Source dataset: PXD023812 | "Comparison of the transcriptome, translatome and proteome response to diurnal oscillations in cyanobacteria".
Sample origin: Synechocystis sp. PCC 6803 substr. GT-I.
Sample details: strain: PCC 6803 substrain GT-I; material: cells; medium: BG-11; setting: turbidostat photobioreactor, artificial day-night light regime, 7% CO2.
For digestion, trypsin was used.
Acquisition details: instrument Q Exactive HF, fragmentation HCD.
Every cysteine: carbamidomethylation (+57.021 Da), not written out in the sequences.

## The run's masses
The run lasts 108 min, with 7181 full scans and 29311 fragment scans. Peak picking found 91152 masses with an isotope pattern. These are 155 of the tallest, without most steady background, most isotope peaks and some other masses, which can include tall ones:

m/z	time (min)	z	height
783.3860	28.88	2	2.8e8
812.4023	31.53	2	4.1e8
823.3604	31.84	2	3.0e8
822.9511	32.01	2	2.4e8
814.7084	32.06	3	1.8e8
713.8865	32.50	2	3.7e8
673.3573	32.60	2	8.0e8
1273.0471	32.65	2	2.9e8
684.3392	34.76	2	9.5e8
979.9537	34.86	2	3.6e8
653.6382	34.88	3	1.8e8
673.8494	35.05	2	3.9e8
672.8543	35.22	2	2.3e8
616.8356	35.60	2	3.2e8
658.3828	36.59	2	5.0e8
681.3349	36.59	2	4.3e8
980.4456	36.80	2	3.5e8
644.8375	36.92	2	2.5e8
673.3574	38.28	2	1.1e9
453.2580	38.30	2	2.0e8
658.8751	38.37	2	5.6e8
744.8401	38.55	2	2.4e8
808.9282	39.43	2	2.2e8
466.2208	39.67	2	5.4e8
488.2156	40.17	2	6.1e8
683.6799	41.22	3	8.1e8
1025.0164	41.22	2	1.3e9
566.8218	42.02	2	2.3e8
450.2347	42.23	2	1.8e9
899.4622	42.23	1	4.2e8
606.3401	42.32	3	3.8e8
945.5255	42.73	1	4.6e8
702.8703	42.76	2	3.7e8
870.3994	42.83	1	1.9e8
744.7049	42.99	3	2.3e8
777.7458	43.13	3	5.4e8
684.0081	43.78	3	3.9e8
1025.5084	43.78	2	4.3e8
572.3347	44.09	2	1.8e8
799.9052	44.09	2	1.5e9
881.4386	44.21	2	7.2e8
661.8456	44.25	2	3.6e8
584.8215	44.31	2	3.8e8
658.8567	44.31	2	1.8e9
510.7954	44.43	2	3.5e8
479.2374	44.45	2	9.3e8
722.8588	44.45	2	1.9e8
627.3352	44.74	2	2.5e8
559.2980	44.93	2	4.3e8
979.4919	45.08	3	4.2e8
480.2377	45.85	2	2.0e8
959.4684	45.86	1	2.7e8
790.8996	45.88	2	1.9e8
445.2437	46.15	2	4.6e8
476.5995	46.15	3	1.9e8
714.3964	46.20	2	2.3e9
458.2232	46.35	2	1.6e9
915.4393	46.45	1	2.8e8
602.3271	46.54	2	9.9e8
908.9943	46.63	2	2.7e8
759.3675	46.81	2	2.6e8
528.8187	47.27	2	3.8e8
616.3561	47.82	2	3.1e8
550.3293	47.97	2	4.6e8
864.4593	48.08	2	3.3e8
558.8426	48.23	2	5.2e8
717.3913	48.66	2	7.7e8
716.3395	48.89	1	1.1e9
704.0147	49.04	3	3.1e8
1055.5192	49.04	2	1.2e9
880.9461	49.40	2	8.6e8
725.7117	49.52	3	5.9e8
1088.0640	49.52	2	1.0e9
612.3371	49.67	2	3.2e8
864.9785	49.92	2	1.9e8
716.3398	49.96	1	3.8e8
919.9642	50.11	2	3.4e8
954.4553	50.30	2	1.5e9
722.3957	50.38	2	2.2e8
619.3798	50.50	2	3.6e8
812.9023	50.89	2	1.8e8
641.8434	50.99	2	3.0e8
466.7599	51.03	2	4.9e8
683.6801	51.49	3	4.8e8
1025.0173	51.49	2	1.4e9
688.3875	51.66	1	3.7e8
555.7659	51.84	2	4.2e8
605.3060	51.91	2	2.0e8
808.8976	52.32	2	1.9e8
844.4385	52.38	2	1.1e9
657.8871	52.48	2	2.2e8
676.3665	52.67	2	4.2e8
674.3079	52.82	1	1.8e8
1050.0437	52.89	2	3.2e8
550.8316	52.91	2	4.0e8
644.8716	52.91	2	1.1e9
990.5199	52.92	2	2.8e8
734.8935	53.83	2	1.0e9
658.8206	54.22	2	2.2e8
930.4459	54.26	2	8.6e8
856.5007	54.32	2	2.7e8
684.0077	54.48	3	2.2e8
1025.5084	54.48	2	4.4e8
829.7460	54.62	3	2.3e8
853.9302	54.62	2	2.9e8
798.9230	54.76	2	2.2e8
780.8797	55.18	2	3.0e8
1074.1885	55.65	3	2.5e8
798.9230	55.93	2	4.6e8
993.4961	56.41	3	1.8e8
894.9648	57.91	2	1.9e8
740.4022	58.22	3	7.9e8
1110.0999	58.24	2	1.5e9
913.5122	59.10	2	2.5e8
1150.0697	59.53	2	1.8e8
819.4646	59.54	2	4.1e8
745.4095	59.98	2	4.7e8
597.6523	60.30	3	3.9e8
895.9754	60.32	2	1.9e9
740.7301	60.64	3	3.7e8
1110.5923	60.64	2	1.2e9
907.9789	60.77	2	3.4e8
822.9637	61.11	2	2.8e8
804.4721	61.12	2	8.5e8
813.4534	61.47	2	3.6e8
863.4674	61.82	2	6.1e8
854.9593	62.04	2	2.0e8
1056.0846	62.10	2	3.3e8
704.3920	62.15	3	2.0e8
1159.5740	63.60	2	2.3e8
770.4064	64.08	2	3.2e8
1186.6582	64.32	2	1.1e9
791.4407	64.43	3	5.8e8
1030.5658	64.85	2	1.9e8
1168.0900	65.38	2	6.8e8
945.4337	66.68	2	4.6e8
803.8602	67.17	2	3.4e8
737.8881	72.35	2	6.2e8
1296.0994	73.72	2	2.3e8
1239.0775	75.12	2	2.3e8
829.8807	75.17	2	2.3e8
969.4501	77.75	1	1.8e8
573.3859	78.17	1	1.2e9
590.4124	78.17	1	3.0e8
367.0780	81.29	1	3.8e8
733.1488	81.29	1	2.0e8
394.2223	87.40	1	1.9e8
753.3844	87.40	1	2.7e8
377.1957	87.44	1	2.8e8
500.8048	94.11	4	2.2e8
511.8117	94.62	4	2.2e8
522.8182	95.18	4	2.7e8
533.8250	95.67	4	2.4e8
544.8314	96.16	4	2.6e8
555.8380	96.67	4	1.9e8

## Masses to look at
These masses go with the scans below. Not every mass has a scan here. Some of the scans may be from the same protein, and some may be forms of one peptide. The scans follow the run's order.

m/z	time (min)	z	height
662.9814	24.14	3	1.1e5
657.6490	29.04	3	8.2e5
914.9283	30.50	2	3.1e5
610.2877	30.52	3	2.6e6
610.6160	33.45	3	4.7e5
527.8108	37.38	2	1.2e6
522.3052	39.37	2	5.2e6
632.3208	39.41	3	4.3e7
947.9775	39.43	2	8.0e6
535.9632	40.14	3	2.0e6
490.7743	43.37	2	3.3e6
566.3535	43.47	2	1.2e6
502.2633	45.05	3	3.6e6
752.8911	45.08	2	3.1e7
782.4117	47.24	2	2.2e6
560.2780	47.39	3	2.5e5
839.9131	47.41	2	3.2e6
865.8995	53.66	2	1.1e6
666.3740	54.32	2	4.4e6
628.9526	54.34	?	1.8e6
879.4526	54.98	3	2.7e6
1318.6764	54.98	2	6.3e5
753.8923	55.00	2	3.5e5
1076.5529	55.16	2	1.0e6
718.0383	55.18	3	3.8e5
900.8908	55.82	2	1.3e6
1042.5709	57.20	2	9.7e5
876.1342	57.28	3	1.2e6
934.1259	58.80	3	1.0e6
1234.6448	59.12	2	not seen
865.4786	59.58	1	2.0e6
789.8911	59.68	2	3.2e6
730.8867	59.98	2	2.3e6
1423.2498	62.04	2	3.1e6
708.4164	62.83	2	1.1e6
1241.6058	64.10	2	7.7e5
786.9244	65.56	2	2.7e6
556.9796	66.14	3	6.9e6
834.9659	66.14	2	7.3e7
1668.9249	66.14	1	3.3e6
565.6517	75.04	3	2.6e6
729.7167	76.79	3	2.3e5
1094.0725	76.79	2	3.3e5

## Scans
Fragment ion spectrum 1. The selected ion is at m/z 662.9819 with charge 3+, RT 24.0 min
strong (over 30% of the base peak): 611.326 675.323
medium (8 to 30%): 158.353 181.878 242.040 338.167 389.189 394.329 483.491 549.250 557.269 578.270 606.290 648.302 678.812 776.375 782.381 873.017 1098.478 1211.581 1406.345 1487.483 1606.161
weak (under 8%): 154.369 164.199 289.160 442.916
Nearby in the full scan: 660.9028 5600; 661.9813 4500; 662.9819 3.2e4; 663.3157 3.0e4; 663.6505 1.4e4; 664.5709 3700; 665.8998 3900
Ranked matches:
#1 LGDRDPQSNN[Deamidated]LTPAAM[Oxidation]NR (toss-up)
#2 LGDRDPQSN[Deamidated]NLTPAAM[Oxidation]NR (toss-up)
Assigned peaks (best match): 289.160 = y2 | 338.167 = y6++ | 557.269 = b5 | 578.270 = y5 | 606.290 = b11++ | 611.326 = y6-CH4SO | 648.302 = b12-NH3++ | 675.323 = y6 | 776.375 = y7 | 782.381 = b7 | 1098.478 = b10 | 1211.581 = b11

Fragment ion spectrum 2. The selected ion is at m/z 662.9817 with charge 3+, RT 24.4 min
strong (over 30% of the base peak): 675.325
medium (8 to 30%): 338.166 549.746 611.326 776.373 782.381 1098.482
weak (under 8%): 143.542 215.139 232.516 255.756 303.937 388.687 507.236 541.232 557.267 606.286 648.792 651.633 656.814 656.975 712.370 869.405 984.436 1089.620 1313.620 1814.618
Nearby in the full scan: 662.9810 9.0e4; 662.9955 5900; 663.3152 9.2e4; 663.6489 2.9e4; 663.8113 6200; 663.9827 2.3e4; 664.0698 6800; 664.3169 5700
Ranked matches:
#1 LGDRDPQSN[Deamidated]NLTPAAM[Oxidation]NR (likely)
#2 LGDRDPQSNN[Deamidated]LTPAAM[Oxidation]NR (long shot)
Too few site-determining ions to place the modification firmly.
Assigned peaks (best match): 215.139 = internal LT | 338.166 = y6++ | 388.687 = y7++ | 507.236 = y4 | 541.232 = b10-NH3++ | 549.746 = b10++ | 557.267 = b5 | 606.286 = b11++ | 611.326 = y6-CH4SO | 656.814 = b12++ | 656.975 = p-H2O+++ | 675.325 = y6 | 712.370 = y7-CH4SO | 776.373 = y7 | 782.381 = b7 | 869.405 = b8 | 984.436 = b9 | 1098.482 = b10

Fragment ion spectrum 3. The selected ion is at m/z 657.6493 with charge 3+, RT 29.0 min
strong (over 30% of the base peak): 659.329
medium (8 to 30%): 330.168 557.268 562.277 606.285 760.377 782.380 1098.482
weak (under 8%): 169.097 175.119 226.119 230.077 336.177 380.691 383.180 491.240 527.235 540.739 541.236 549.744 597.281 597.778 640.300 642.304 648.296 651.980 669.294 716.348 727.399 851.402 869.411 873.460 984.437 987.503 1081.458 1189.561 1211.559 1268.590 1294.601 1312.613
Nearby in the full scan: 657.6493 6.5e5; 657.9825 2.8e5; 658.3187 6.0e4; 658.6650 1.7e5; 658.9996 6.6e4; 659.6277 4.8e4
Ranked matches:
#1 LGDRDPQSN[Deamidated]NLTPAAMNR (near certain)
Assigned peaks: 169.097 = internal PA | 175.119 = y1 | 226.119 = internal PQ | 230.077 = internal N[Deamidated]N | 330.168 = y6++ | 380.691 = y7++ | 383.180 = b7-NH3++ | 491.240 = y4 | 540.739 = b10-H2O++ | 541.236 = b10-NH3++ | 549.744 = b10++ | 557.268 = b5 | 562.277 = y5 | 597.281 = b11-H2O++ | 597.778 = b11-NH3++ | 606.285 = b11++ | 642.304 = y6-NH3 | 648.296 = b12-NH3++ | 651.980 = p-NH3+++ | 659.329 = y6 | 760.377 = y7 | 782.380 = b7 | 851.402 = b8-H2O | 869.411 = b8 | 873.460 = y8 | 984.437 = b9 | 987.503 = y9 | 1081.458 = b10-NH3 | 1098.482 = b10 | 1189.561 = y11 | 1211.559 = b11 | 1294.601 = b12-H2O | 1312.613 = b12

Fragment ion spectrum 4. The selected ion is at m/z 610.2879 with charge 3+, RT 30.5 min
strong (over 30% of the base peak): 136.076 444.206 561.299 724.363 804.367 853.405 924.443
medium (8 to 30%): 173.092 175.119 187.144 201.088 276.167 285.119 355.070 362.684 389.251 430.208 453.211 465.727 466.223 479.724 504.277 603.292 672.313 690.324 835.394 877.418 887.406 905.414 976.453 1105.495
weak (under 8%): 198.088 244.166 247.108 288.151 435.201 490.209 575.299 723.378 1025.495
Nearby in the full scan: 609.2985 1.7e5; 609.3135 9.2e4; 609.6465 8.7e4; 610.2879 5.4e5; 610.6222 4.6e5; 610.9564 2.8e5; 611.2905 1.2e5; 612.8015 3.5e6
Ranked matches:
#1 MRDSISNTAEYGDLTR (near certain)
Assigned peaks: 136.076 = immonium Y | 173.092 = internal TA | 175.119 = y1 | 201.088 = internal AE | 276.167 = y2 | 288.151 = b2 | 362.684 = y6++ | 389.251 = y3 | 444.206 = b8-H2O++ | 453.211 = b8++ | 479.724 = b9-H2O++ | 490.209 = b4 | 504.277 = y4 | 561.299 = y5 | 575.299 = a5 | 603.292 = b5 | 672.313 = b6-H2O | 690.324 = b6 | 724.363 = y6 | 804.367 = b7 | 835.394 = y7-H2O | 853.405 = y7 | 877.418 = a8 | 887.406 = b8-H2O | 905.414 = b8 | 924.443 = y8 | 976.453 = b9 | 1025.495 = y9 | 1105.495 = b10

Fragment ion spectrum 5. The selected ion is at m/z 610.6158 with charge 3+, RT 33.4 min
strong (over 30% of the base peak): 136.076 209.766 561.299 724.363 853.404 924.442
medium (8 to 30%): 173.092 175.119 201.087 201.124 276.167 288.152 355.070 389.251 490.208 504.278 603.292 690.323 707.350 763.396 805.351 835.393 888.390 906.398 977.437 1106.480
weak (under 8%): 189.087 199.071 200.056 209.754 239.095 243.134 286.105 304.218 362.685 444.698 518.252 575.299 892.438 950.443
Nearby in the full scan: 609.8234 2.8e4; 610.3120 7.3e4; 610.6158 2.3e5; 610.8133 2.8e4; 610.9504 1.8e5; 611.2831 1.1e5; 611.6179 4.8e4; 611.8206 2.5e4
Against scan 4, the neutral mass is about 0.98 Da heavier. Shared peaks include scan 4's y2, y3, y4, y5, y6, y6++, y7 and y8. Moved by the same mass: that scan's b7 to 805.351, b8 to 906.398, b9 to 977.437, b10 to 1106.480.
Ranked matches:
#1 MRDSISN[Deamidated]TAEYGDLTR (near certain)
Assigned peaks: 136.076 = immonium Y | 173.092 = internal TA | 175.119 = y1 | 201.087 = internal AE | 201.124 = internal SI | 276.167 = y2 | 288.152 = b2 | 362.685 = y6++ | 389.251 = y3 | 444.698 = b8-H2O++ | 490.208 = b4 | 504.278 = y4 | 561.299 = y5 | 575.299 = a5 | 603.292 = b5 | 690.323 = b6 | 724.363 = y6 | 805.351 = b7 | 835.393 = y7-H2O | 853.404 = y7 | 888.390 = b8-H2O | 906.398 = b8 | 924.442 = y8 | 977.437 = b9 | 1106.480 = b10

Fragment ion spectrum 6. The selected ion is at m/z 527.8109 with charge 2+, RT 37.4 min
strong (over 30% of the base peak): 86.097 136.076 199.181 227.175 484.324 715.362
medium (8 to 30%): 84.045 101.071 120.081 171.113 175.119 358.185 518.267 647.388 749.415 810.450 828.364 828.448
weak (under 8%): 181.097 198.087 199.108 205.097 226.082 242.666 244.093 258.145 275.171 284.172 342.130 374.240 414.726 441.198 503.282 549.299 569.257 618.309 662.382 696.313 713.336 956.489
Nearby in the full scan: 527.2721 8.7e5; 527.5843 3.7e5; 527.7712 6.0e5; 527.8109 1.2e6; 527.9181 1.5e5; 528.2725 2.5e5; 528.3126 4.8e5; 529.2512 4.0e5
Ranked matches:
#1 ILLPDEVQK (near certain)
Assigned peaks: 84.045 = immonium E-H2O | 86.097 = immonium L/I | 101.071 = immonium Q | 199.181 = a2 | 227.175 = b2 | 258.145 = y2-NH3 | 275.171 = y2 | 342.130 = internal PDE | 358.185 = y6++ | 374.240 = y3 | 414.726 = y7++ | 441.198 = internal PDEV | 503.282 = y4 | 569.257 = internal PDEVQ | 618.309 = y5 | 715.362 = y6 | 828.448 = y7

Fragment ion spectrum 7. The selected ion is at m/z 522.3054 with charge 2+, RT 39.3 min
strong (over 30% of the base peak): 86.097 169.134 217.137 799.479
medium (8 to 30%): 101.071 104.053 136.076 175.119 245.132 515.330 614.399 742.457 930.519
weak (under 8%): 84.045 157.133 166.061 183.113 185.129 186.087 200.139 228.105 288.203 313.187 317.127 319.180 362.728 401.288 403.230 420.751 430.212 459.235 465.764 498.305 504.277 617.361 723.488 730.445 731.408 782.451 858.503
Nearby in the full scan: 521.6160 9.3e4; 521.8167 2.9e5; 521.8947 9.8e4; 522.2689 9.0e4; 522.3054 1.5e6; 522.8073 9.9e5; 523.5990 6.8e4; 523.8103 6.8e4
Ranked matches:
#1 LMGQVNLIR (near certain)
Assigned peaks: 84.045 = immonium Q-NH3 | 86.097 = immonium L/I | 101.071 = immonium Q | 104.053 = immonium M | 175.119 = y1 | 186.087 = internal GQ | 217.137 = a2 | 245.132 = b2 | 288.203 = y2 | 317.127 = internal MGQ | 401.288 = y3 | 430.212 = b4 | 465.764 = y8++ | 498.305 = y4-NH3 | 515.330 = y4 | 614.399 = y5 | 742.457 = y6 | 782.451 = y7-NH3 | 799.479 = y7 | 930.519 = y8
Another precursor seems to contribute: LAQLLTVER, charge 2, m/z 521.82; its peaks: 185.129 = b2 | 313.187 = b3 | 403.230 = y3 | 504.277 = y4 | 617.361 = y5 | 730.445 = y6 | 858.503 = y7

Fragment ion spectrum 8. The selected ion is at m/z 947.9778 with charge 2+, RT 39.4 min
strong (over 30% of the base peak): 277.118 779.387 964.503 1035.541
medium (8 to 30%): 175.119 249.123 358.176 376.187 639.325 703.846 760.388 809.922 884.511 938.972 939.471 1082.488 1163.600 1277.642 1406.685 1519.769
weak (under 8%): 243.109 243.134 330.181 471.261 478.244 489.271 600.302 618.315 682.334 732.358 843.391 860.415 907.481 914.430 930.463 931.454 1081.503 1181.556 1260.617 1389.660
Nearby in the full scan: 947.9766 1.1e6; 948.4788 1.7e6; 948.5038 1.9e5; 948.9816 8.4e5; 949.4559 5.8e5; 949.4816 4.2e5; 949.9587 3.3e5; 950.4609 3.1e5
Ranked matches:
#1 EFVLENQAGKPGFTAMR (near certain)
Assigned peaks: 175.119 = y1 | 243.109 = internal NQ | 243.134 = internal LE | 249.123 = a2 | 277.118 = b2 | 358.176 = b3-H2O | 376.187 = b3 | 471.261 = b4-H2O | 478.244 = y4 | 489.271 = b4 | 600.302 = b5-H2O | 618.315 = b5 | 639.325 = y12++ | 682.334 = y6 | 703.846 = y13++ | 732.358 = b6 | 760.388 = y14++ | 779.387 = y7 | 809.922 = y15++ | 843.391 = b7-NH3 | 860.415 = b7 | 907.481 = y8 | 914.430 = b8-NH3 | 931.454 = b8 | 938.972 = p-H2O++ | 939.471 = p-NH3++ | 964.503 = y9 | 1035.541 = y10 | 1163.600 = y11 | 1260.617 = y12-NH3 | 1277.642 = y12 | 1389.660 = y13-NH3 | 1406.685 = y13 | 1519.769 = y14

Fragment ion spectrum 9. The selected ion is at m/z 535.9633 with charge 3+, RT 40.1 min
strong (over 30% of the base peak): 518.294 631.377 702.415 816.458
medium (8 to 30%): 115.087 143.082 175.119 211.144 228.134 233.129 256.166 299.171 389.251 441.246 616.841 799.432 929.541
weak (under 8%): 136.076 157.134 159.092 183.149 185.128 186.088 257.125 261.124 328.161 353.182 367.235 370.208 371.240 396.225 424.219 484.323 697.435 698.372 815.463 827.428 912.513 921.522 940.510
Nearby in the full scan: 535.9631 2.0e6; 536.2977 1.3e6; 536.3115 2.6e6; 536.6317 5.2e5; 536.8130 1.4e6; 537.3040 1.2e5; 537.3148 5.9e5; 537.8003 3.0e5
Ranked matches:
#1 IPYPDVSHNVIPVR (near certain)
Assigned peaks: 136.076 = immonium Y | 175.119 = y1 | 183.149 = a2 | 211.144 = b2 | 371.240 = y3 | 484.323 = y4 | 616.841 = y11++ | 697.435 = y6 | 698.372 = y12++ | 921.522 = y8
Another precursor seems to contribute: AAINALETLR, charge 2, m/z 536.31; its peaks: 143.082 = b2 | 256.166 = b3 | 370.208 = b4 | 389.251 = y3 | 441.246 = b5 | 518.294 = y4 | 631.377 = y5 | 702.415 = y6 | 816.458 = y7 | 929.541 = y8

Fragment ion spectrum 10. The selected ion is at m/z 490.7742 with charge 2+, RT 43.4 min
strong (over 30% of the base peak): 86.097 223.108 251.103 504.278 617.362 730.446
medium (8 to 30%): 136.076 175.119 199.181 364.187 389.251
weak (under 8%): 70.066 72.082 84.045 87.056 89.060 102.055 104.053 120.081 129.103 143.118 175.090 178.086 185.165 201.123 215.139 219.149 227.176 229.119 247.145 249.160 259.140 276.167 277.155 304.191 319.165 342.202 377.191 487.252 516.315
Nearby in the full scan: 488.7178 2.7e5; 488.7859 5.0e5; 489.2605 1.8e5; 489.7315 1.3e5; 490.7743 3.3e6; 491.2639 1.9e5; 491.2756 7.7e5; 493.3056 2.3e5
Ranked matches:
#1 SYLIDITR (near certain)
Assigned peaks: 86.097 = immonium L/I | 136.076 = immonium Y | 175.119 = y1 | 199.181 = internal LI-CO | 201.123 = internal ID-CO | 215.139 = internal IT | 223.108 = a2 | 227.176 = internal LI | 229.119 = internal ID | 249.160 = internal YL-CO | 251.103 = b2 | 259.140 = y2-NH3 | 276.167 = y2 | 277.155 = internal YL | 342.202 = internal LID | 364.187 = b3 | 389.251 = y3 | 487.252 = y4-NH3 | 504.278 = y4 | 617.362 = y5 | 730.446 = y6

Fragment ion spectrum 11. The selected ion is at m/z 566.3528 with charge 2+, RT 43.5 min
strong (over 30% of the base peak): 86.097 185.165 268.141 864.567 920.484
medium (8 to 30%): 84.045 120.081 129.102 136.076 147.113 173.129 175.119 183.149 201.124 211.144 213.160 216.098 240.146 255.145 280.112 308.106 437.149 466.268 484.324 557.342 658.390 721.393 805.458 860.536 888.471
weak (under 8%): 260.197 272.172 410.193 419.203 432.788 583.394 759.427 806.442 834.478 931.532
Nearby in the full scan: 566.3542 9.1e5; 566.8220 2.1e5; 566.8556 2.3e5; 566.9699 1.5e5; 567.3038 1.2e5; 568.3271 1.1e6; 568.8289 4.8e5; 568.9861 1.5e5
Ranked matches:
#1 [Gln->pyro-Glu]-QRPALVVLPR (near certain)
Assigned peaks: 84.045 = a1 | 86.097 = immonium L/I | 175.119 = y1 | 183.149 = internal LP-CO | 185.165 = internal LV-CO | 211.144 = internal LP | 213.160 = internal LV | 240.146 = a2 | 255.145 = y2-NH3 | 268.141 = b2 | 272.172 = y2 | 419.203 = b4-NH3 | 432.788 = y8++ | 484.324 = y4 | 583.394 = y5 | 860.536 = b8 | 864.567 = y8

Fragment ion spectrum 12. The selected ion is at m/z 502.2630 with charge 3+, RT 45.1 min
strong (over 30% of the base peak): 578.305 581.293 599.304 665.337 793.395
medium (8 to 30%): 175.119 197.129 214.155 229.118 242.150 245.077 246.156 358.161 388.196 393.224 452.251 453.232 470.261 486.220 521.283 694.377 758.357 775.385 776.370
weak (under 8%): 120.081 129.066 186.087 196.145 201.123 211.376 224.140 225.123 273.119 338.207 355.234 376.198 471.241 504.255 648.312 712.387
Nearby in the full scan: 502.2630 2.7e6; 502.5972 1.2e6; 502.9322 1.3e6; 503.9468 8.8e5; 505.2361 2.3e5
Ranked matches:
#1 QILDEIQSGQFAR (near certain)
Assigned peaks: 120.081 = immonium F | 175.119 = y1 | 186.087 = internal GQ | 201.123 = internal LD-CO | 214.155 = a2 | 224.140 = b2-H2O | 225.123 = b2-NH3 | 229.118 = internal LD | 242.150 = b2 | 245.077 = internal DE | 246.156 = y2 | 273.119 = internal QSG | 338.207 = b3-NH3 | 355.234 = b3 | 358.161 = internal LDE | 376.198 = y3-NH3 | 388.196 = y7-H2O++ | 393.224 = y3 | 452.251 = b4-H2O | 453.232 = b4-NH3 | 470.261 = b4 | 471.241 = internal ILDE | 486.220 = internal DEIQ | 504.255 = y4-NH3 | 521.283 = y4 | 578.305 = y5 | 581.293 = b5-H2O | 599.304 = b5 | 648.312 = y6-NH3 | 665.337 = y6 | 694.377 = b6-H2O | 712.387 = b6 | 775.385 = y7-H2O | 776.370 = y7-NH3 | 793.395 = y7

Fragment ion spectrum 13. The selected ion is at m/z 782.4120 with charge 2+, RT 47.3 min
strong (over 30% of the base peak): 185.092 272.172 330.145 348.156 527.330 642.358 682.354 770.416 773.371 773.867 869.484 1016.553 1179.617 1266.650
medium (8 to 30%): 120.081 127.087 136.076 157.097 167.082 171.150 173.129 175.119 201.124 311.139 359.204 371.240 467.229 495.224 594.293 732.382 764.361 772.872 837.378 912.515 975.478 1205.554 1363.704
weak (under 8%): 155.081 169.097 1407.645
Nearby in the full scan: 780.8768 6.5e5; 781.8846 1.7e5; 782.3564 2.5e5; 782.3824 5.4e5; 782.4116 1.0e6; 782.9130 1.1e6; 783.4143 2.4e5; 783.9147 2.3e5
Ranked matches:
#1 LSPSYFVQDGVVPR (near certain)
Assigned peaks: 120.081 = immonium F | 136.076 = immonium Y | 157.097 = internal GV | 167.082 = internal SP-H2O | 173.129 = a2 | 175.119 = y1 | 185.092 = internal SP | 201.124 = b2 | 272.172 = y2 | 311.139 = internal YF | 330.145 = internal PSY-H2O | 348.156 = internal PSY | 371.240 = y3 | 495.224 = internal PSYF | 527.330 = y5 | 594.293 = internal PSYFV | 642.358 = y6 | 682.354 = y12++ | 770.416 = y7 | 869.484 = y8 | 1016.553 = y9 | 1179.617 = y10 | 1266.650 = y11 | 1363.704 = y12

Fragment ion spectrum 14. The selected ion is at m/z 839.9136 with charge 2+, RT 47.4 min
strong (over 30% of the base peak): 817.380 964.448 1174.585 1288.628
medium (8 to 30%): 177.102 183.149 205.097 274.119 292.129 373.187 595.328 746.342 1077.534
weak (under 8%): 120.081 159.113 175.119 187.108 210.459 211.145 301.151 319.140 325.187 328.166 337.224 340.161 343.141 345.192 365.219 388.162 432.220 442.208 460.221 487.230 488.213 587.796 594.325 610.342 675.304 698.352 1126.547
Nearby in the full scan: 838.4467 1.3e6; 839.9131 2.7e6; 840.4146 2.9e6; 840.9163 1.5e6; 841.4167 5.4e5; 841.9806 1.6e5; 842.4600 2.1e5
Ranked matches:
#1 GFSVNPIFAANEQER (near certain)
Assigned peaks: 120.081 = immonium F | 159.113 = internal SV-CO | 175.119 = y1 | 177.102 = a2 | 183.149 = internal PI-CO | 187.108 = internal SV | 205.097 = b2 | 211.145 = internal PI | 274.119 = b3-H2O | 292.129 = b3 | 301.151 = internal SVN | 325.187 = internal NPI | 373.187 = b4-H2O | 432.220 = y3 | 487.230 = b5-H2O | 488.213 = b5-NH3 | 587.796 = y10++ | 675.304 = y5 | 698.352 = b7-NH3 | 746.342 = y6 | 817.380 = y7 | 964.448 = y8 | 1077.534 = y9 | 1174.585 = y10 | 1288.628 = y11

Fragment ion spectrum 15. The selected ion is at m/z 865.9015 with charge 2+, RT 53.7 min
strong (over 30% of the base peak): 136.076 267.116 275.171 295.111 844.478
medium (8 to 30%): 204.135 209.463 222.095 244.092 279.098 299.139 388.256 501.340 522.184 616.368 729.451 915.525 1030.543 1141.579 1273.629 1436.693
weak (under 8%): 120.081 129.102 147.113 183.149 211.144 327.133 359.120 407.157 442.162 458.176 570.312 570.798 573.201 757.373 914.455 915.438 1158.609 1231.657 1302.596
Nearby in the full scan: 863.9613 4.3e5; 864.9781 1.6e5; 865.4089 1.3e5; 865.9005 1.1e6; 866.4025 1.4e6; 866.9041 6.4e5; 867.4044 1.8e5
Ranked matches:
#1 MYYDQDAN[Deamidated]LDLLAGK (near certain)
Assigned peaks: 129.102 = y1-H2O | 136.076 = immonium Y | 147.113 = y1 | 204.135 = y2 | 244.092 = internal DQ | 267.116 = a2 | 275.171 = y3 | 279.098 = internal YD | 295.111 = b2 | 299.139 = internal YY-CO | 327.133 = internal YY | 359.120 = internal DQD | 388.256 = y4 | 407.157 = internal YDQ | 442.162 = internal YYD | 458.176 = b3 | 501.340 = y5 | 522.184 = internal YDQD | 570.798 = y11-H2O++ | 573.201 = b4 | 616.368 = y6 | 729.451 = y7 | 844.478 = y8 | 1030.543 = y10 | 1141.579 = y11-NH3 | 1158.609 = y11 | 1273.629 = y12 | 1436.693 = y13

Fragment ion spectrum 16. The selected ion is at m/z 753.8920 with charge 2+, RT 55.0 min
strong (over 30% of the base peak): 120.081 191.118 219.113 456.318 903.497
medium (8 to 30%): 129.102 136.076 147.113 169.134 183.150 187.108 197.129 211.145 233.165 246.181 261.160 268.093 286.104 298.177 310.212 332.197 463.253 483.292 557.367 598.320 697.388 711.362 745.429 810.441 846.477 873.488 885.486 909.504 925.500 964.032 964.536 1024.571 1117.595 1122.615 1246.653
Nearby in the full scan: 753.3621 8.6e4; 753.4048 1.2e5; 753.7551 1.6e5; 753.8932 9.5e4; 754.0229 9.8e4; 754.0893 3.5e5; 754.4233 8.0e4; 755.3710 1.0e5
Ranked matches:
#1 [Delta:H(2)C(2)]-DSGVNVVVGLYSGSK (long shot)
Assigned peaks: 129.102 = y1-H2O | 136.076 = immonium Y | 147.113 = y1 | 268.093 = b3-H2O | 286.104 = b3 | 711.362 = y7 | 810.441 = y8 | 909.504 = y9 | 1122.615 = y11

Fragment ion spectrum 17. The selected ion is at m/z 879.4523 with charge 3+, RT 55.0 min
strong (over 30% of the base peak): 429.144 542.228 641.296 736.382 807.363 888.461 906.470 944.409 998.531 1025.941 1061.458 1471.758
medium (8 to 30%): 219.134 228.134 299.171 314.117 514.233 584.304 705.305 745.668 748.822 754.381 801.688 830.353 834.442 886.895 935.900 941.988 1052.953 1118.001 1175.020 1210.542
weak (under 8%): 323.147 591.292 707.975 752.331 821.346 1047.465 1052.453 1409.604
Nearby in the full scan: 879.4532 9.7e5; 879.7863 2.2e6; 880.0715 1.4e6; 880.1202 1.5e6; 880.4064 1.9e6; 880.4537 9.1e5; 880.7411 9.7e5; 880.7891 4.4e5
Ranked matches:
#1 [Gln->pyro-Glu]-QAMDLVLAGSPVPTEQKPSIGCNIK (very likely)
Assigned peaks: 228.134 = internal NI | 314.117 = b3 | 429.144 = b4 | 514.233 = a5 | 542.228 = b5 | 584.304 = internal PTEQK | 591.292 = y5 | 641.296 = b6 | 736.382 = y13++ | 754.381 = b7 | 834.442 = y15++ | 888.461 = y8 | 906.470 = y17++ | 941.988 = y18++ | 998.531 = y19++ | 1471.758 = y13

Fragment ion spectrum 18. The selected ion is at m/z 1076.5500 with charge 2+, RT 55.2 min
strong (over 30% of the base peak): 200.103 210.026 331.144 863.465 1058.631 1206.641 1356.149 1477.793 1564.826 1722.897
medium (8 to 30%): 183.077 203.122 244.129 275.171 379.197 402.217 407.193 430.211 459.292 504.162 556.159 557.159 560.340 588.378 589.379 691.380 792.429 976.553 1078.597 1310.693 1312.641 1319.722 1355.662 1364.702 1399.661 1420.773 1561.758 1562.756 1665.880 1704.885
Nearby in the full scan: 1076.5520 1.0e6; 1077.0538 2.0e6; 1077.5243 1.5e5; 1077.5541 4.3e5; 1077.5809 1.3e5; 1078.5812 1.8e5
Ranked matches:
#1 AQMVGTSGTIETLATMTALQK (near certain)
Assigned peaks: 183.077 = b2-NH3 | 200.103 = b2 | 275.171 = y2 | 331.144 = b3 | 402.217 = a4 | 430.211 = b4 | 459.292 = y4 | 560.340 = y5 | 691.380 = y6 | 792.429 = y7 | 863.465 = y8 | 976.553 = y9 | 1206.641 = y11 | 1319.722 = y12 | 1420.773 = y13 | 1477.793 = y14 | 1564.826 = y15 | 1665.880 = y16 | 1704.885 = y17-H2O | 1722.897 = y17

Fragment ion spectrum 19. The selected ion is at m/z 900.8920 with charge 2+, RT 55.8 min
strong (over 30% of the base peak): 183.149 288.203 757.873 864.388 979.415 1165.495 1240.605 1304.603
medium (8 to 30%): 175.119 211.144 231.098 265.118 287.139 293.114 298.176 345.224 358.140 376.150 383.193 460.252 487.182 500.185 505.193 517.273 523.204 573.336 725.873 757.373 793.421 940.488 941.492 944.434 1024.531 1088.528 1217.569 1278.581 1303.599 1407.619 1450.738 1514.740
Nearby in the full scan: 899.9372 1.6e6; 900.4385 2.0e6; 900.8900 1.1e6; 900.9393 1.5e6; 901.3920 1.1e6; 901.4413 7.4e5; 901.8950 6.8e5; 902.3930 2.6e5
Ranked matches:
#1 EYTEIWDSMEGDLGR (near certain)
Assigned peaks: 175.119 = y1 | 265.118 = a2 | 293.114 = b2 | 345.224 = y3 | 376.150 = b3-H2O | 460.252 = y4 | 505.193 = b4-H2O | 517.273 = y5 | 523.204 = b4 | 864.388 = y8 | 979.415 = y9 | 1165.495 = y10 | 1278.581 = y11 | 1407.619 = y12
Another precursor seems to contribute: ADVPLSEM[Oxidation]FGYIGDLR, charge 2, m/z 899.94; its peaks: 288.203 = y2 | 383.193 = b4 | 573.336 = y5 | 793.421 = y7 | 940.488 = y8 | 1303.599 = y11

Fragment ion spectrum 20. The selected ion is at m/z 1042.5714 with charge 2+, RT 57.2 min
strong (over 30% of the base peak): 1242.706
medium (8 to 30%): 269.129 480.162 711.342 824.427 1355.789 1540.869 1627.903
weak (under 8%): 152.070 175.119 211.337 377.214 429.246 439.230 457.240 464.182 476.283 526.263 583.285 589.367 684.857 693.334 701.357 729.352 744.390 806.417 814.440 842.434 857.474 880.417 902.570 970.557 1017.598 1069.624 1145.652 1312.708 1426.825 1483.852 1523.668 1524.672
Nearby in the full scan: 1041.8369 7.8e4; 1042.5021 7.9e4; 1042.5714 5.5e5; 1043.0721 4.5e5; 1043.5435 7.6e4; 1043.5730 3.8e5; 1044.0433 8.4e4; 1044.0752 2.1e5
Ranked matches:
#1 GAGTGLSGGALPGADSLLIVTTR (near certain)
Assigned peaks: 175.119 = y1 | 377.214 = y3 | 429.246 = a6 | 439.230 = b6-H2O | 457.240 = b6 | 476.283 = y4 | 526.263 = b7-H2O | 583.285 = b8-H2O | 589.367 = y5 | 701.357 = a10 | 711.342 = b10-H2O | 729.352 = b10 | 814.440 = a11 | 824.427 = b11-H2O | 842.434 = b11 | 902.570 = y8 | 1017.598 = y9 | 1145.652 = y11 | 1242.706 = y12 | 1355.789 = y13 | 1426.825 = y14 | 1483.852 = y15 | 1540.869 = y16 | 1627.903 = y17

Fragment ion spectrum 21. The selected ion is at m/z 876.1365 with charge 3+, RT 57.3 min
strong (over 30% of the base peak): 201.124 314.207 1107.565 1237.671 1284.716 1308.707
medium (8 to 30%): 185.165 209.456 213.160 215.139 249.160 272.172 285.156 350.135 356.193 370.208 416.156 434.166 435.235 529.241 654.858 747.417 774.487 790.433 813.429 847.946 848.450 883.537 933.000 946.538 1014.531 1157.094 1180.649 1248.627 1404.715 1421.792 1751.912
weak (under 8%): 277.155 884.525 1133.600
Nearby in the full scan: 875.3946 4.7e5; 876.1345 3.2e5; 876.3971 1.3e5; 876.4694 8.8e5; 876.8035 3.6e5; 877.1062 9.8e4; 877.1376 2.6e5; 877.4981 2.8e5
Ranked matches:
#1 TVLVGEYLGN[Deamidated]SAIAGPHGDLLLYPR (near certain)
Assigned peaks: 185.165 = internal VL-CO | 201.124 = b2 | 213.160 = internal VL | 249.160 = internal YL-CO | 272.172 = y2 | 277.155 = internal YL | 314.207 = b3 | 350.135 = internal GEY | 435.235 = y3 | 654.858 = y12++ | 774.487 = y6 | 790.433 = y15++ | 847.946 = y16++ | 848.450 = y16++ isotope | 933.000 = y18++ | 946.538 = y8 | 1014.531 = y19++ | 1107.565 = y21++ | 1157.094 = y22++ | 1180.649 = y10 | 1237.671 = y11 | 1308.707 = y12 | 1421.792 = y13 | 1751.912 = y17

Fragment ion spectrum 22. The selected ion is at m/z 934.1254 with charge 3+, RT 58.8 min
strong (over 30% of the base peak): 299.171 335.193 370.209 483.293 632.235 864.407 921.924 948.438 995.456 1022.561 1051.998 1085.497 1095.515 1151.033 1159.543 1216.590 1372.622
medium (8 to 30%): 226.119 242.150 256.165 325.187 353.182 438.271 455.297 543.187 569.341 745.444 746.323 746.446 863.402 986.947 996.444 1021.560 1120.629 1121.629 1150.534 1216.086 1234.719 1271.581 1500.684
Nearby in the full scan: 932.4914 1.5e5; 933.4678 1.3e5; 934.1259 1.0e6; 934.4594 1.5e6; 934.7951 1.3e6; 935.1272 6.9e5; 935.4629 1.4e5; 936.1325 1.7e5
Ranked matches:
#1 AIANLQSLFDNLQTWHNAQNADTSK (near certain)
Assigned peaks: 242.150 = internal LQ | 256.165 = b3 | 299.171 = internal IAN | 335.193 = y3 | 353.182 = b4-NH3 | 370.209 = b4 | 455.297 = a5 | 483.293 = b5 | 864.407 = y15++ | 921.924 = y16++ | 948.438 = y9 | 986.947 = y17-NH3++ | 995.456 = y17++ | 1051.998 = y18++ | 1085.497 = y10 | 1095.515 = y19++ | 1150.534 = y20-H2O++ | 1151.033 = y20-NH3++ | 1159.543 = y20++ | 1216.086 = y21++ | 1216.590 = y21++ isotope | 1271.581 = y11 | 1372.622 = y12 | 1500.684 = y13

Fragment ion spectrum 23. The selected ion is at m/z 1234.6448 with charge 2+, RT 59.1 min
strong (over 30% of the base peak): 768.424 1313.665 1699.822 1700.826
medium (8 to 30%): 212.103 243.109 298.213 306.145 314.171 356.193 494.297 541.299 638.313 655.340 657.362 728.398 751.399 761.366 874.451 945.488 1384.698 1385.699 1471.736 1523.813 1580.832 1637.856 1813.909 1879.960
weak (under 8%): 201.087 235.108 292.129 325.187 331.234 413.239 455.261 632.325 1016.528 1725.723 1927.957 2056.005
Ranked matches:
#1 LAIYQNQGGPIGNTEAIAYYLAK (very likely)
Assigned peaks: 212.103 = internal GGP | 243.109 = internal QGG | 298.213 = b3 | 314.171 = internal EAI | 325.187 = internal GGPI | 331.234 = y3 | 494.297 = y4 | 657.362 = y5 | 728.398 = y6 | 874.451 = y17-H2O++ | 945.488 = b9 | 1313.665 = y12 | 1523.813 = y14 | 1580.832 = y15 | 1637.856 = y16 | 1879.960 = y18

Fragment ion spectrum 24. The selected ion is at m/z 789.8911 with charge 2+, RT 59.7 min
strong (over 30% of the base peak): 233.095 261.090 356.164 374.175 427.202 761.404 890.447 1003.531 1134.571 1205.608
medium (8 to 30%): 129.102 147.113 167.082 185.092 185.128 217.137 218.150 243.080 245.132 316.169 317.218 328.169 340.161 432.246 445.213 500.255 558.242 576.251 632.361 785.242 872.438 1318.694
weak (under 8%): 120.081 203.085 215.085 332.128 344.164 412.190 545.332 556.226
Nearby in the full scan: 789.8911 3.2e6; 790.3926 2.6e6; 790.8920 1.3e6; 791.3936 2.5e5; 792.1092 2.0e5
Ranked matches:
#1 EMLAMLEESIDVAK (near certain)
Assigned peaks: 129.102 = y1-H2O | 147.113 = y1 | 185.128 = internal LA | 203.085 = internal AM | 217.137 = internal ML-CO | 218.150 = y2 | 233.095 = a2 | 243.080 = b2-H2O | 245.132 = internal ML | 261.090 = b2 | 316.169 = internal MLA | 317.218 = y3 | 356.164 = b3-H2O | 374.175 = b3 | 427.202 = b4-H2O | 432.246 = y4 | 445.213 = b4 | 545.332 = y5 | 558.242 = b5-H2O | 576.251 = b5 | 632.361 = y6 | 761.404 = y7 | 872.438 = y8-H2O | 890.447 = y8 | 1003.531 = y9 | 1134.571 = y10 | 1205.608 = y11 | 1318.694 = y12

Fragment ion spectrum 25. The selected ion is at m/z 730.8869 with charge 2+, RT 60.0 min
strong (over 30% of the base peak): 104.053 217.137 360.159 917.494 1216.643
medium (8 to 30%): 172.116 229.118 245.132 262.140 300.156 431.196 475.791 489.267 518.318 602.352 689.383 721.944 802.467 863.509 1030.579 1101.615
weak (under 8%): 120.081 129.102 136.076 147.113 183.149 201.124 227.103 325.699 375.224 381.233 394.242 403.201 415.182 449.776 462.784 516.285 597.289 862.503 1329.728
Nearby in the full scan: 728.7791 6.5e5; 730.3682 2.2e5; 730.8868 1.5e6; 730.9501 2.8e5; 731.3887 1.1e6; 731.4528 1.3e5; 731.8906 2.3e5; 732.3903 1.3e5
Ranked matches:
#1 MLDALDLSLNLDK (near certain)
Assigned peaks: 104.053 = immonium M | 129.102 = y1-H2O | 147.113 = y1 | 201.124 = internal LS | 217.137 = a2 | 229.118 = internal LD | 245.132 = b2 | 262.140 = y2 | 300.156 = internal LDA | 360.159 = b3 | 375.224 = y3 | 403.201 = a4 | 415.182 = internal DALD | 431.196 = b4 | 489.267 = y4 | 602.352 = y5 | 689.383 = y6 | 802.467 = y7 | 917.494 = y8 | 1030.579 = y9 | 1101.615 = y10 | 1216.643 = y11 | 1329.728 = y12

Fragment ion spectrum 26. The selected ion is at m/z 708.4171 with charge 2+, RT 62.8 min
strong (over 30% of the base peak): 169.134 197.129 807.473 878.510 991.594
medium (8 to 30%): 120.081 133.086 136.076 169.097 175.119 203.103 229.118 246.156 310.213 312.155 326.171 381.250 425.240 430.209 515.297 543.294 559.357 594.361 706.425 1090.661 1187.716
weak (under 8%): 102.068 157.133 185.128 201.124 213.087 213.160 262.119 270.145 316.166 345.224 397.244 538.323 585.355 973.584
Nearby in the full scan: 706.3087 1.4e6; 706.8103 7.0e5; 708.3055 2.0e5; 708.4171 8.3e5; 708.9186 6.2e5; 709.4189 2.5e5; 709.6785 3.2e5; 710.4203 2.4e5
Ranked matches:
#1 IDPVLATFTIVAR (near certain)
Assigned peaks: 120.081 = immonium F | 157.133 = internal LA-CO | 169.134 = internal PV-CO | 175.119 = y1 | 185.128 = internal LA | 197.129 = internal PV | 201.124 = a2 | 213.087 = internal DP | 213.160 = internal VL | 229.118 = b2 | 246.156 = y2 | 310.213 = internal PVL | 312.155 = internal DPV | 326.171 = b3 | 345.224 = y3 | 381.250 = internal PVLA | 397.244 = a4 | 425.240 = b4 | 538.323 = b5 | 559.357 = y5 | 585.355 = y11-H2O++ | 594.361 = y11++ | 706.425 = y6 | 807.473 = y7 | 878.510 = y8 | 973.584 = y9-H2O | 991.594 = y9 | 1090.661 = y10 | 1187.716 = y11

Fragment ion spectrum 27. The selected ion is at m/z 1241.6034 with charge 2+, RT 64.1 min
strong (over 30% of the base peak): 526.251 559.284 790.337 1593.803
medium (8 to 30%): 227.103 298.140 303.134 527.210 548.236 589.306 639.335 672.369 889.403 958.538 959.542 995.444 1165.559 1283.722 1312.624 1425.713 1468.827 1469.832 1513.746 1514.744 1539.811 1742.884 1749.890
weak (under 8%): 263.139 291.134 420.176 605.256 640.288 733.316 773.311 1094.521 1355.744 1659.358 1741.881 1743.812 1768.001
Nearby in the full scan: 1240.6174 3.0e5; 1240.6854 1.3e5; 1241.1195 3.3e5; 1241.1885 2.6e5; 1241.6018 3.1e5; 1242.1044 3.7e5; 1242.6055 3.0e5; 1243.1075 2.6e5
Ranked matches:
#1 [Delta:H(2)C(2)]-TYEQGQGVPALFAVYQDASGQAR (very likely)
Assigned peaks: 263.139 = a2 | 291.134 = b2 | 420.176 = b3 | 548.236 = b4 | 589.306 = y6 | 605.256 = b5 | 733.316 = b6 | 773.311 = b7-NH3 | 790.337 = b7 | 889.403 = b8 | 995.444 = y9 | 1094.521 = y10 | 1165.559 = y11 | 1312.624 = y12 | 1425.713 = y13 | 1593.803 = y15 | 1749.890 = y17

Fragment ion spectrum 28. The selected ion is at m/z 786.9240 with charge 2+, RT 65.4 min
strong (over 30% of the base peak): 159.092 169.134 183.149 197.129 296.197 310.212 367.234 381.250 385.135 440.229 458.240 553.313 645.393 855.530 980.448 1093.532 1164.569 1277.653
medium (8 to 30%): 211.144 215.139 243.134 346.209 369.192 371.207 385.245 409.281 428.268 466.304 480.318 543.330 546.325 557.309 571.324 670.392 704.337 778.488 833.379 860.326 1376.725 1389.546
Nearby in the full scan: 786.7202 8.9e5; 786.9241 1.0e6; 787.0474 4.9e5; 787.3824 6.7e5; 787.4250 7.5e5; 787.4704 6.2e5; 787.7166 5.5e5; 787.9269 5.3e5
Ranked matches:
#1 VPVIALFEGWDAAGK (near certain)
Assigned peaks: 159.092 = immonium W | 169.134 = a2 | 197.129 = b2 | 296.197 = b3 | 310.212 = internal PVI | 346.209 = y4 | 381.250 = internal PVIA | 409.281 = b4 | 480.318 = b5 | 704.337 = y7 | 833.379 = y8 | 980.448 = y9 | 1093.532 = y10 | 1164.569 = y11 | 1277.653 = y12 | 1376.725 = y13

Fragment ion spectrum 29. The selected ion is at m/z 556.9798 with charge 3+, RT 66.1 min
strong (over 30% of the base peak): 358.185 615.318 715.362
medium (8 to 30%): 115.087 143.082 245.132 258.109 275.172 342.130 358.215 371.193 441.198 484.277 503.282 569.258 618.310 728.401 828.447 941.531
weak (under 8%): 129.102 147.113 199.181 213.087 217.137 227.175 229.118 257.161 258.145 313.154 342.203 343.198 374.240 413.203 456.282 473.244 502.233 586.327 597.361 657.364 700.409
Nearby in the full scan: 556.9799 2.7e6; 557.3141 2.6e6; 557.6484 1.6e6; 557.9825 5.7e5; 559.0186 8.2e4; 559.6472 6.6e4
Relative to scan 6, this peptide measures about 614.31 Da heavier. Shared peaks include that scan's y2, y3, y4, y5, y6, y6++ and y7.
Ranked matches:
#1 AADLIMILLPDEVQK (near certain)
Assigned peaks: 115.087 = a2 | 129.102 = y1-H2O | 143.082 = b2 | 147.113 = y1 | 199.181 = internal LI-CO | 213.087 = internal PD | 217.137 = internal IM-CO | 227.175 = internal LI | 229.118 = internal DL | 245.132 = internal IM | 257.161 = y2-H2O | 258.109 = b3 | 258.145 = y2-NH3 | 275.172 = y2 | 342.130 = internal PDE | 342.203 = internal DLI | 343.198 = a4 | 358.185 = y6++ | 358.215 = internal LIM | 371.193 = b4 | 374.240 = y3 | 441.198 = internal PDEV | 456.282 = a5 | 473.244 = internal DLIM | 484.277 = b5 | 503.282 = y4 | 569.258 = internal PDEVQ | 615.318 = b6 | 618.310 = y5 | 700.409 = a7 | 715.362 = y6 | 728.401 = b7 | 828.447 = y7 | 941.531 = y8

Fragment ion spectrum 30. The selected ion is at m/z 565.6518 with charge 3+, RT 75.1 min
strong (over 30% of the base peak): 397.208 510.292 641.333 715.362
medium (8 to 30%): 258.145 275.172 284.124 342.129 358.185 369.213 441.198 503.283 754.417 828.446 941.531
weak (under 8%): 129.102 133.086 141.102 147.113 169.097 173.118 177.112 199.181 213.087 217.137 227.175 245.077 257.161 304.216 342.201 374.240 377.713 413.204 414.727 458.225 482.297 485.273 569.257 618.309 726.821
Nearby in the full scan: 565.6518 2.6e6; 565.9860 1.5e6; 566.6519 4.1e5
Relative to scan 29, this peptide measures about 26.02 Da heavier. Shared peaks include scan 29's y2, y3, y4, y5, y6, y6++, y7 and y8. Moved by the same mass: that scan's b2 to 169.097, b3 to 284.124, b4 to 397.208, b5 to 510.292, b6 to 641.333.
Ranked matches:
#1 [Delta:H(2)C(2)]-AADLIMILLPDEVQK (very likely)
Assigned peaks: 129.102 = y1-H2O | 141.102 = a2 | 147.113 = y1 | 169.097 = b2 | 199.181 = internal LI-CO | 213.087 = internal PD | 227.175 = internal LI | 245.077 = internal DE | 257.161 = y2-H2O | 258.145 = y2-NH3 | 275.172 = y2 | 284.124 = b3 | 342.129 = internal PDE | 342.201 = internal DLI | 358.185 = y6++ | 369.213 = a4 | 374.240 = y3 | 397.208 = b4 | 414.727 = y7++ | 441.198 = internal PDEV | 482.297 = a5 | 485.273 = y4-H2O | 503.283 = y4 | 510.292 = b5 | 569.257 = internal PDEVQ | 618.309 = y5 | 641.333 = b6 | 715.362 = y6 | 754.417 = b7 | 828.446 = y7 | 941.531 = y8

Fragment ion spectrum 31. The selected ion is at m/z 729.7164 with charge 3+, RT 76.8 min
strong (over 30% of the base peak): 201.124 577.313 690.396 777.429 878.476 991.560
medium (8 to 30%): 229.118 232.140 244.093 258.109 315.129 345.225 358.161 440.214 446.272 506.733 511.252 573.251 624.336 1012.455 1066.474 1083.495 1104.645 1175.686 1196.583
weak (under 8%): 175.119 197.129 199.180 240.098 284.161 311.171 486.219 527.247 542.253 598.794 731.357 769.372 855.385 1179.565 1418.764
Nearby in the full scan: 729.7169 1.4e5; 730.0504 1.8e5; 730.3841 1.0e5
Ranked matches:
#1 DLEQSPVNEAIITSIMTLGR (near certain)
Assigned peaks: 175.119 = y1 | 197.129 = internal PV | 201.124 = a2 | 229.118 = b2 | 232.140 = y2 | 240.098 = internal EQ-H2O | 244.093 = internal NE | 258.109 = internal EQ | 284.161 = internal SPV | 311.171 = internal PVN | 315.129 = internal NEA | 345.225 = y3 | 358.161 = b3 | 440.214 = internal PVNE | 446.272 = y4 | 486.219 = b4 | 511.252 = internal PVNEA | 573.251 = b5 | 577.313 = y5 | 624.336 = internal PVNEAI | 690.396 = y6 | 769.372 = b7 | 777.429 = y7 | 878.476 = y8 | 991.560 = y9 | 1012.455 = b9 | 1066.474 = b10-NH3 | 1083.495 = b10 | 1104.645 = y10 | 1175.686 = y11 | 1196.583 = b11 | 1418.764 = y13

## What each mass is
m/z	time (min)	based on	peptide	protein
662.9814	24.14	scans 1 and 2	LGDRDPQSN[Deamidated]NLTPAAM[Oxidation]NR (site uncertain)	ppx
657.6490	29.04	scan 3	LGDRDPQSN[Deamidated]NLTPAAMNR	ppx
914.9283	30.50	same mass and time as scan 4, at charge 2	MRDSISNTAEYGDLTR	ilvC
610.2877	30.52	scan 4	MRDSISNTAEYGDLTR	ilvC
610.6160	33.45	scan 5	MRDSISN[Deamidated]TAEYGDLTR	ilvC
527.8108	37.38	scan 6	ILLPDEVQK	ilvC
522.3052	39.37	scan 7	LMGQVNLIR	Aklaviketone reductase (P73288)
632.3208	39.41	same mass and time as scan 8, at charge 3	EFVLENQAGKPGFTAMR	ilvC
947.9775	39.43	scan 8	EFVLENQAGKPGFTAMR	ilvC
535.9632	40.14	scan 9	IPYPDVSHNVIPVR	Sll1640 protein (P73046)
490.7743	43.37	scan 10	SYLIDITR	Slr1103 protein (P72747)
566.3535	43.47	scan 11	[Gln->pyro-Glu]-QRPALVVLPR	glcD
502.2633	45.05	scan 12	QILDEIQSGQFAR	ilvC
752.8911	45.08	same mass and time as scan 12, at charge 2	QILDEIQSGQFAR	ilvC
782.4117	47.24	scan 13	LSPSYFVQDGVVPR	glcD
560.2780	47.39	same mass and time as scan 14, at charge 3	GFSVNPIFAANEQER	Slr1363 protein (P73537)
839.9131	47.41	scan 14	GFSVNPIFAANEQER	Slr1363 protein (P73537)
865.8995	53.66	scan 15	MYYDQDAN[Deamidated]LDLLAGK	ilvC
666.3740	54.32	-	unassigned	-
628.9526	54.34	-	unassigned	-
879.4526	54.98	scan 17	[Gln->pyro-Glu]-QAMDLVLAGSPVPTEQKPSIGCNIK	Sll1289 protein (P73178)
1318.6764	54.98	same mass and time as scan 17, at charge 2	[Gln->pyro-Glu]-QAMDLVLAGSPVPTEQKPSIGCNIK	Sll1289 protein (P73178)
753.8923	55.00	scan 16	[Delta:H(2)C(2)]-DSGVNVVVGLYSGSK (only a guess)	ilvC, if the peptide is right
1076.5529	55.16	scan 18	AQMVGTSGTIETLATMTALQK	ppx
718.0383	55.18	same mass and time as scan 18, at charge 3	AQMVGTSGTIETLATMTALQK	ppx
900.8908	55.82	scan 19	EYTEIWDSMEGDLGR	Slr7024 protein (Q6ZEH4)
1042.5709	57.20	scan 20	GAGTGLSGGALPGADSLLIVTTR	glcD
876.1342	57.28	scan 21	TVLVGEYLGN[Deamidated]SAIAGPHGDLLLYPR	Sll1640 protein (P73046)
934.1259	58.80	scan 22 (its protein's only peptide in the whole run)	AIANLQSLFDNLQTWHNAQNADTSK	Spermidine/putrescine-binding periplasmic protein (P74431) (rests on one peptide)
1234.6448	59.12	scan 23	LAIYQNQGGPIGNTEAIAYYLAK	Sll1640 protein (P73046)
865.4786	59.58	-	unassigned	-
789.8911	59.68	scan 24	EMLAMLEESIDVAK	Slr1103 protein (P72747)
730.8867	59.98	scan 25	MLDALDLSLNLDK	Slr1363 protein (P73537)
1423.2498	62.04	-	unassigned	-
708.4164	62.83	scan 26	IDPVLATFTIVAR	ppx
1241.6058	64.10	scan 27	[Delta:H(2)C(2)]-TYEQGQGVPALFAVYQDASGQAR	ilvC
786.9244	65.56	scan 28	VPVIALFEGWDAAGK	Slr1363 protein (P73537)
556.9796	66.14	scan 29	AADLIMILLPDEVQK	ilvC
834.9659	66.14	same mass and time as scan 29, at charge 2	AADLIMILLPDEVQK	ilvC
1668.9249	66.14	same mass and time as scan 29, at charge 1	AADLIMILLPDEVQK	ilvC
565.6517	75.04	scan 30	[Delta:H(2)C(2)]-AADLIMILLPDEVQK	ilvC
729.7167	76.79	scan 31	DLEQSPVNEAIITSIMTLGR	Slr1103 protein (P72747)
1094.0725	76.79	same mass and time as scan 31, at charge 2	DLEQSPVNEAIITSIMTLGR	Slr1103 protein (P72747)

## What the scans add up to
- Scans 1, 2, 3, 18 and 26: 3 peptides of Exopolyphosphatase (ppx, P74663). These scans cover residues 31-43, 50-67 and 219-239 of its 540 residues.
- Scans 4, 5, 6, 8, 12, 15, 27, 29 and 30: 7 peptides of Ketol-acid reductoisomerase (NADP(+)) (ilvC, P29107). These scans cover residues 4-18, 73-87, 140-162, 247-262 and 277-306 of its 331 residues. Scan 16 may belong here too.
- Scans 9, 21 and 23: 3 peptides of Sll1640 protein (sll1640, P73046). These scans cover residues 20-42, 216-229 and 255-279 of its 321 residues.
- Scans 10, 24 and 31: 3 peptides of Slr1103 protein (slr1103, P72747). These scans cover residues 254-261, 375-388 and 630-649 of its 706 residues.
- Scans 11, 13 and 20: 3 peptides of Glycolate oxidase subunit GlcD (glcD, Q55124). These scans cover residues 46-55, 78-100 and 340-353 of its 492 residues.
- Scans 14, 25 and 28: 3 peptides of Slr1363 protein (slr1363, P73537). These scans cover residues 1-13, 68-82 and 299-313 of its 500 residues.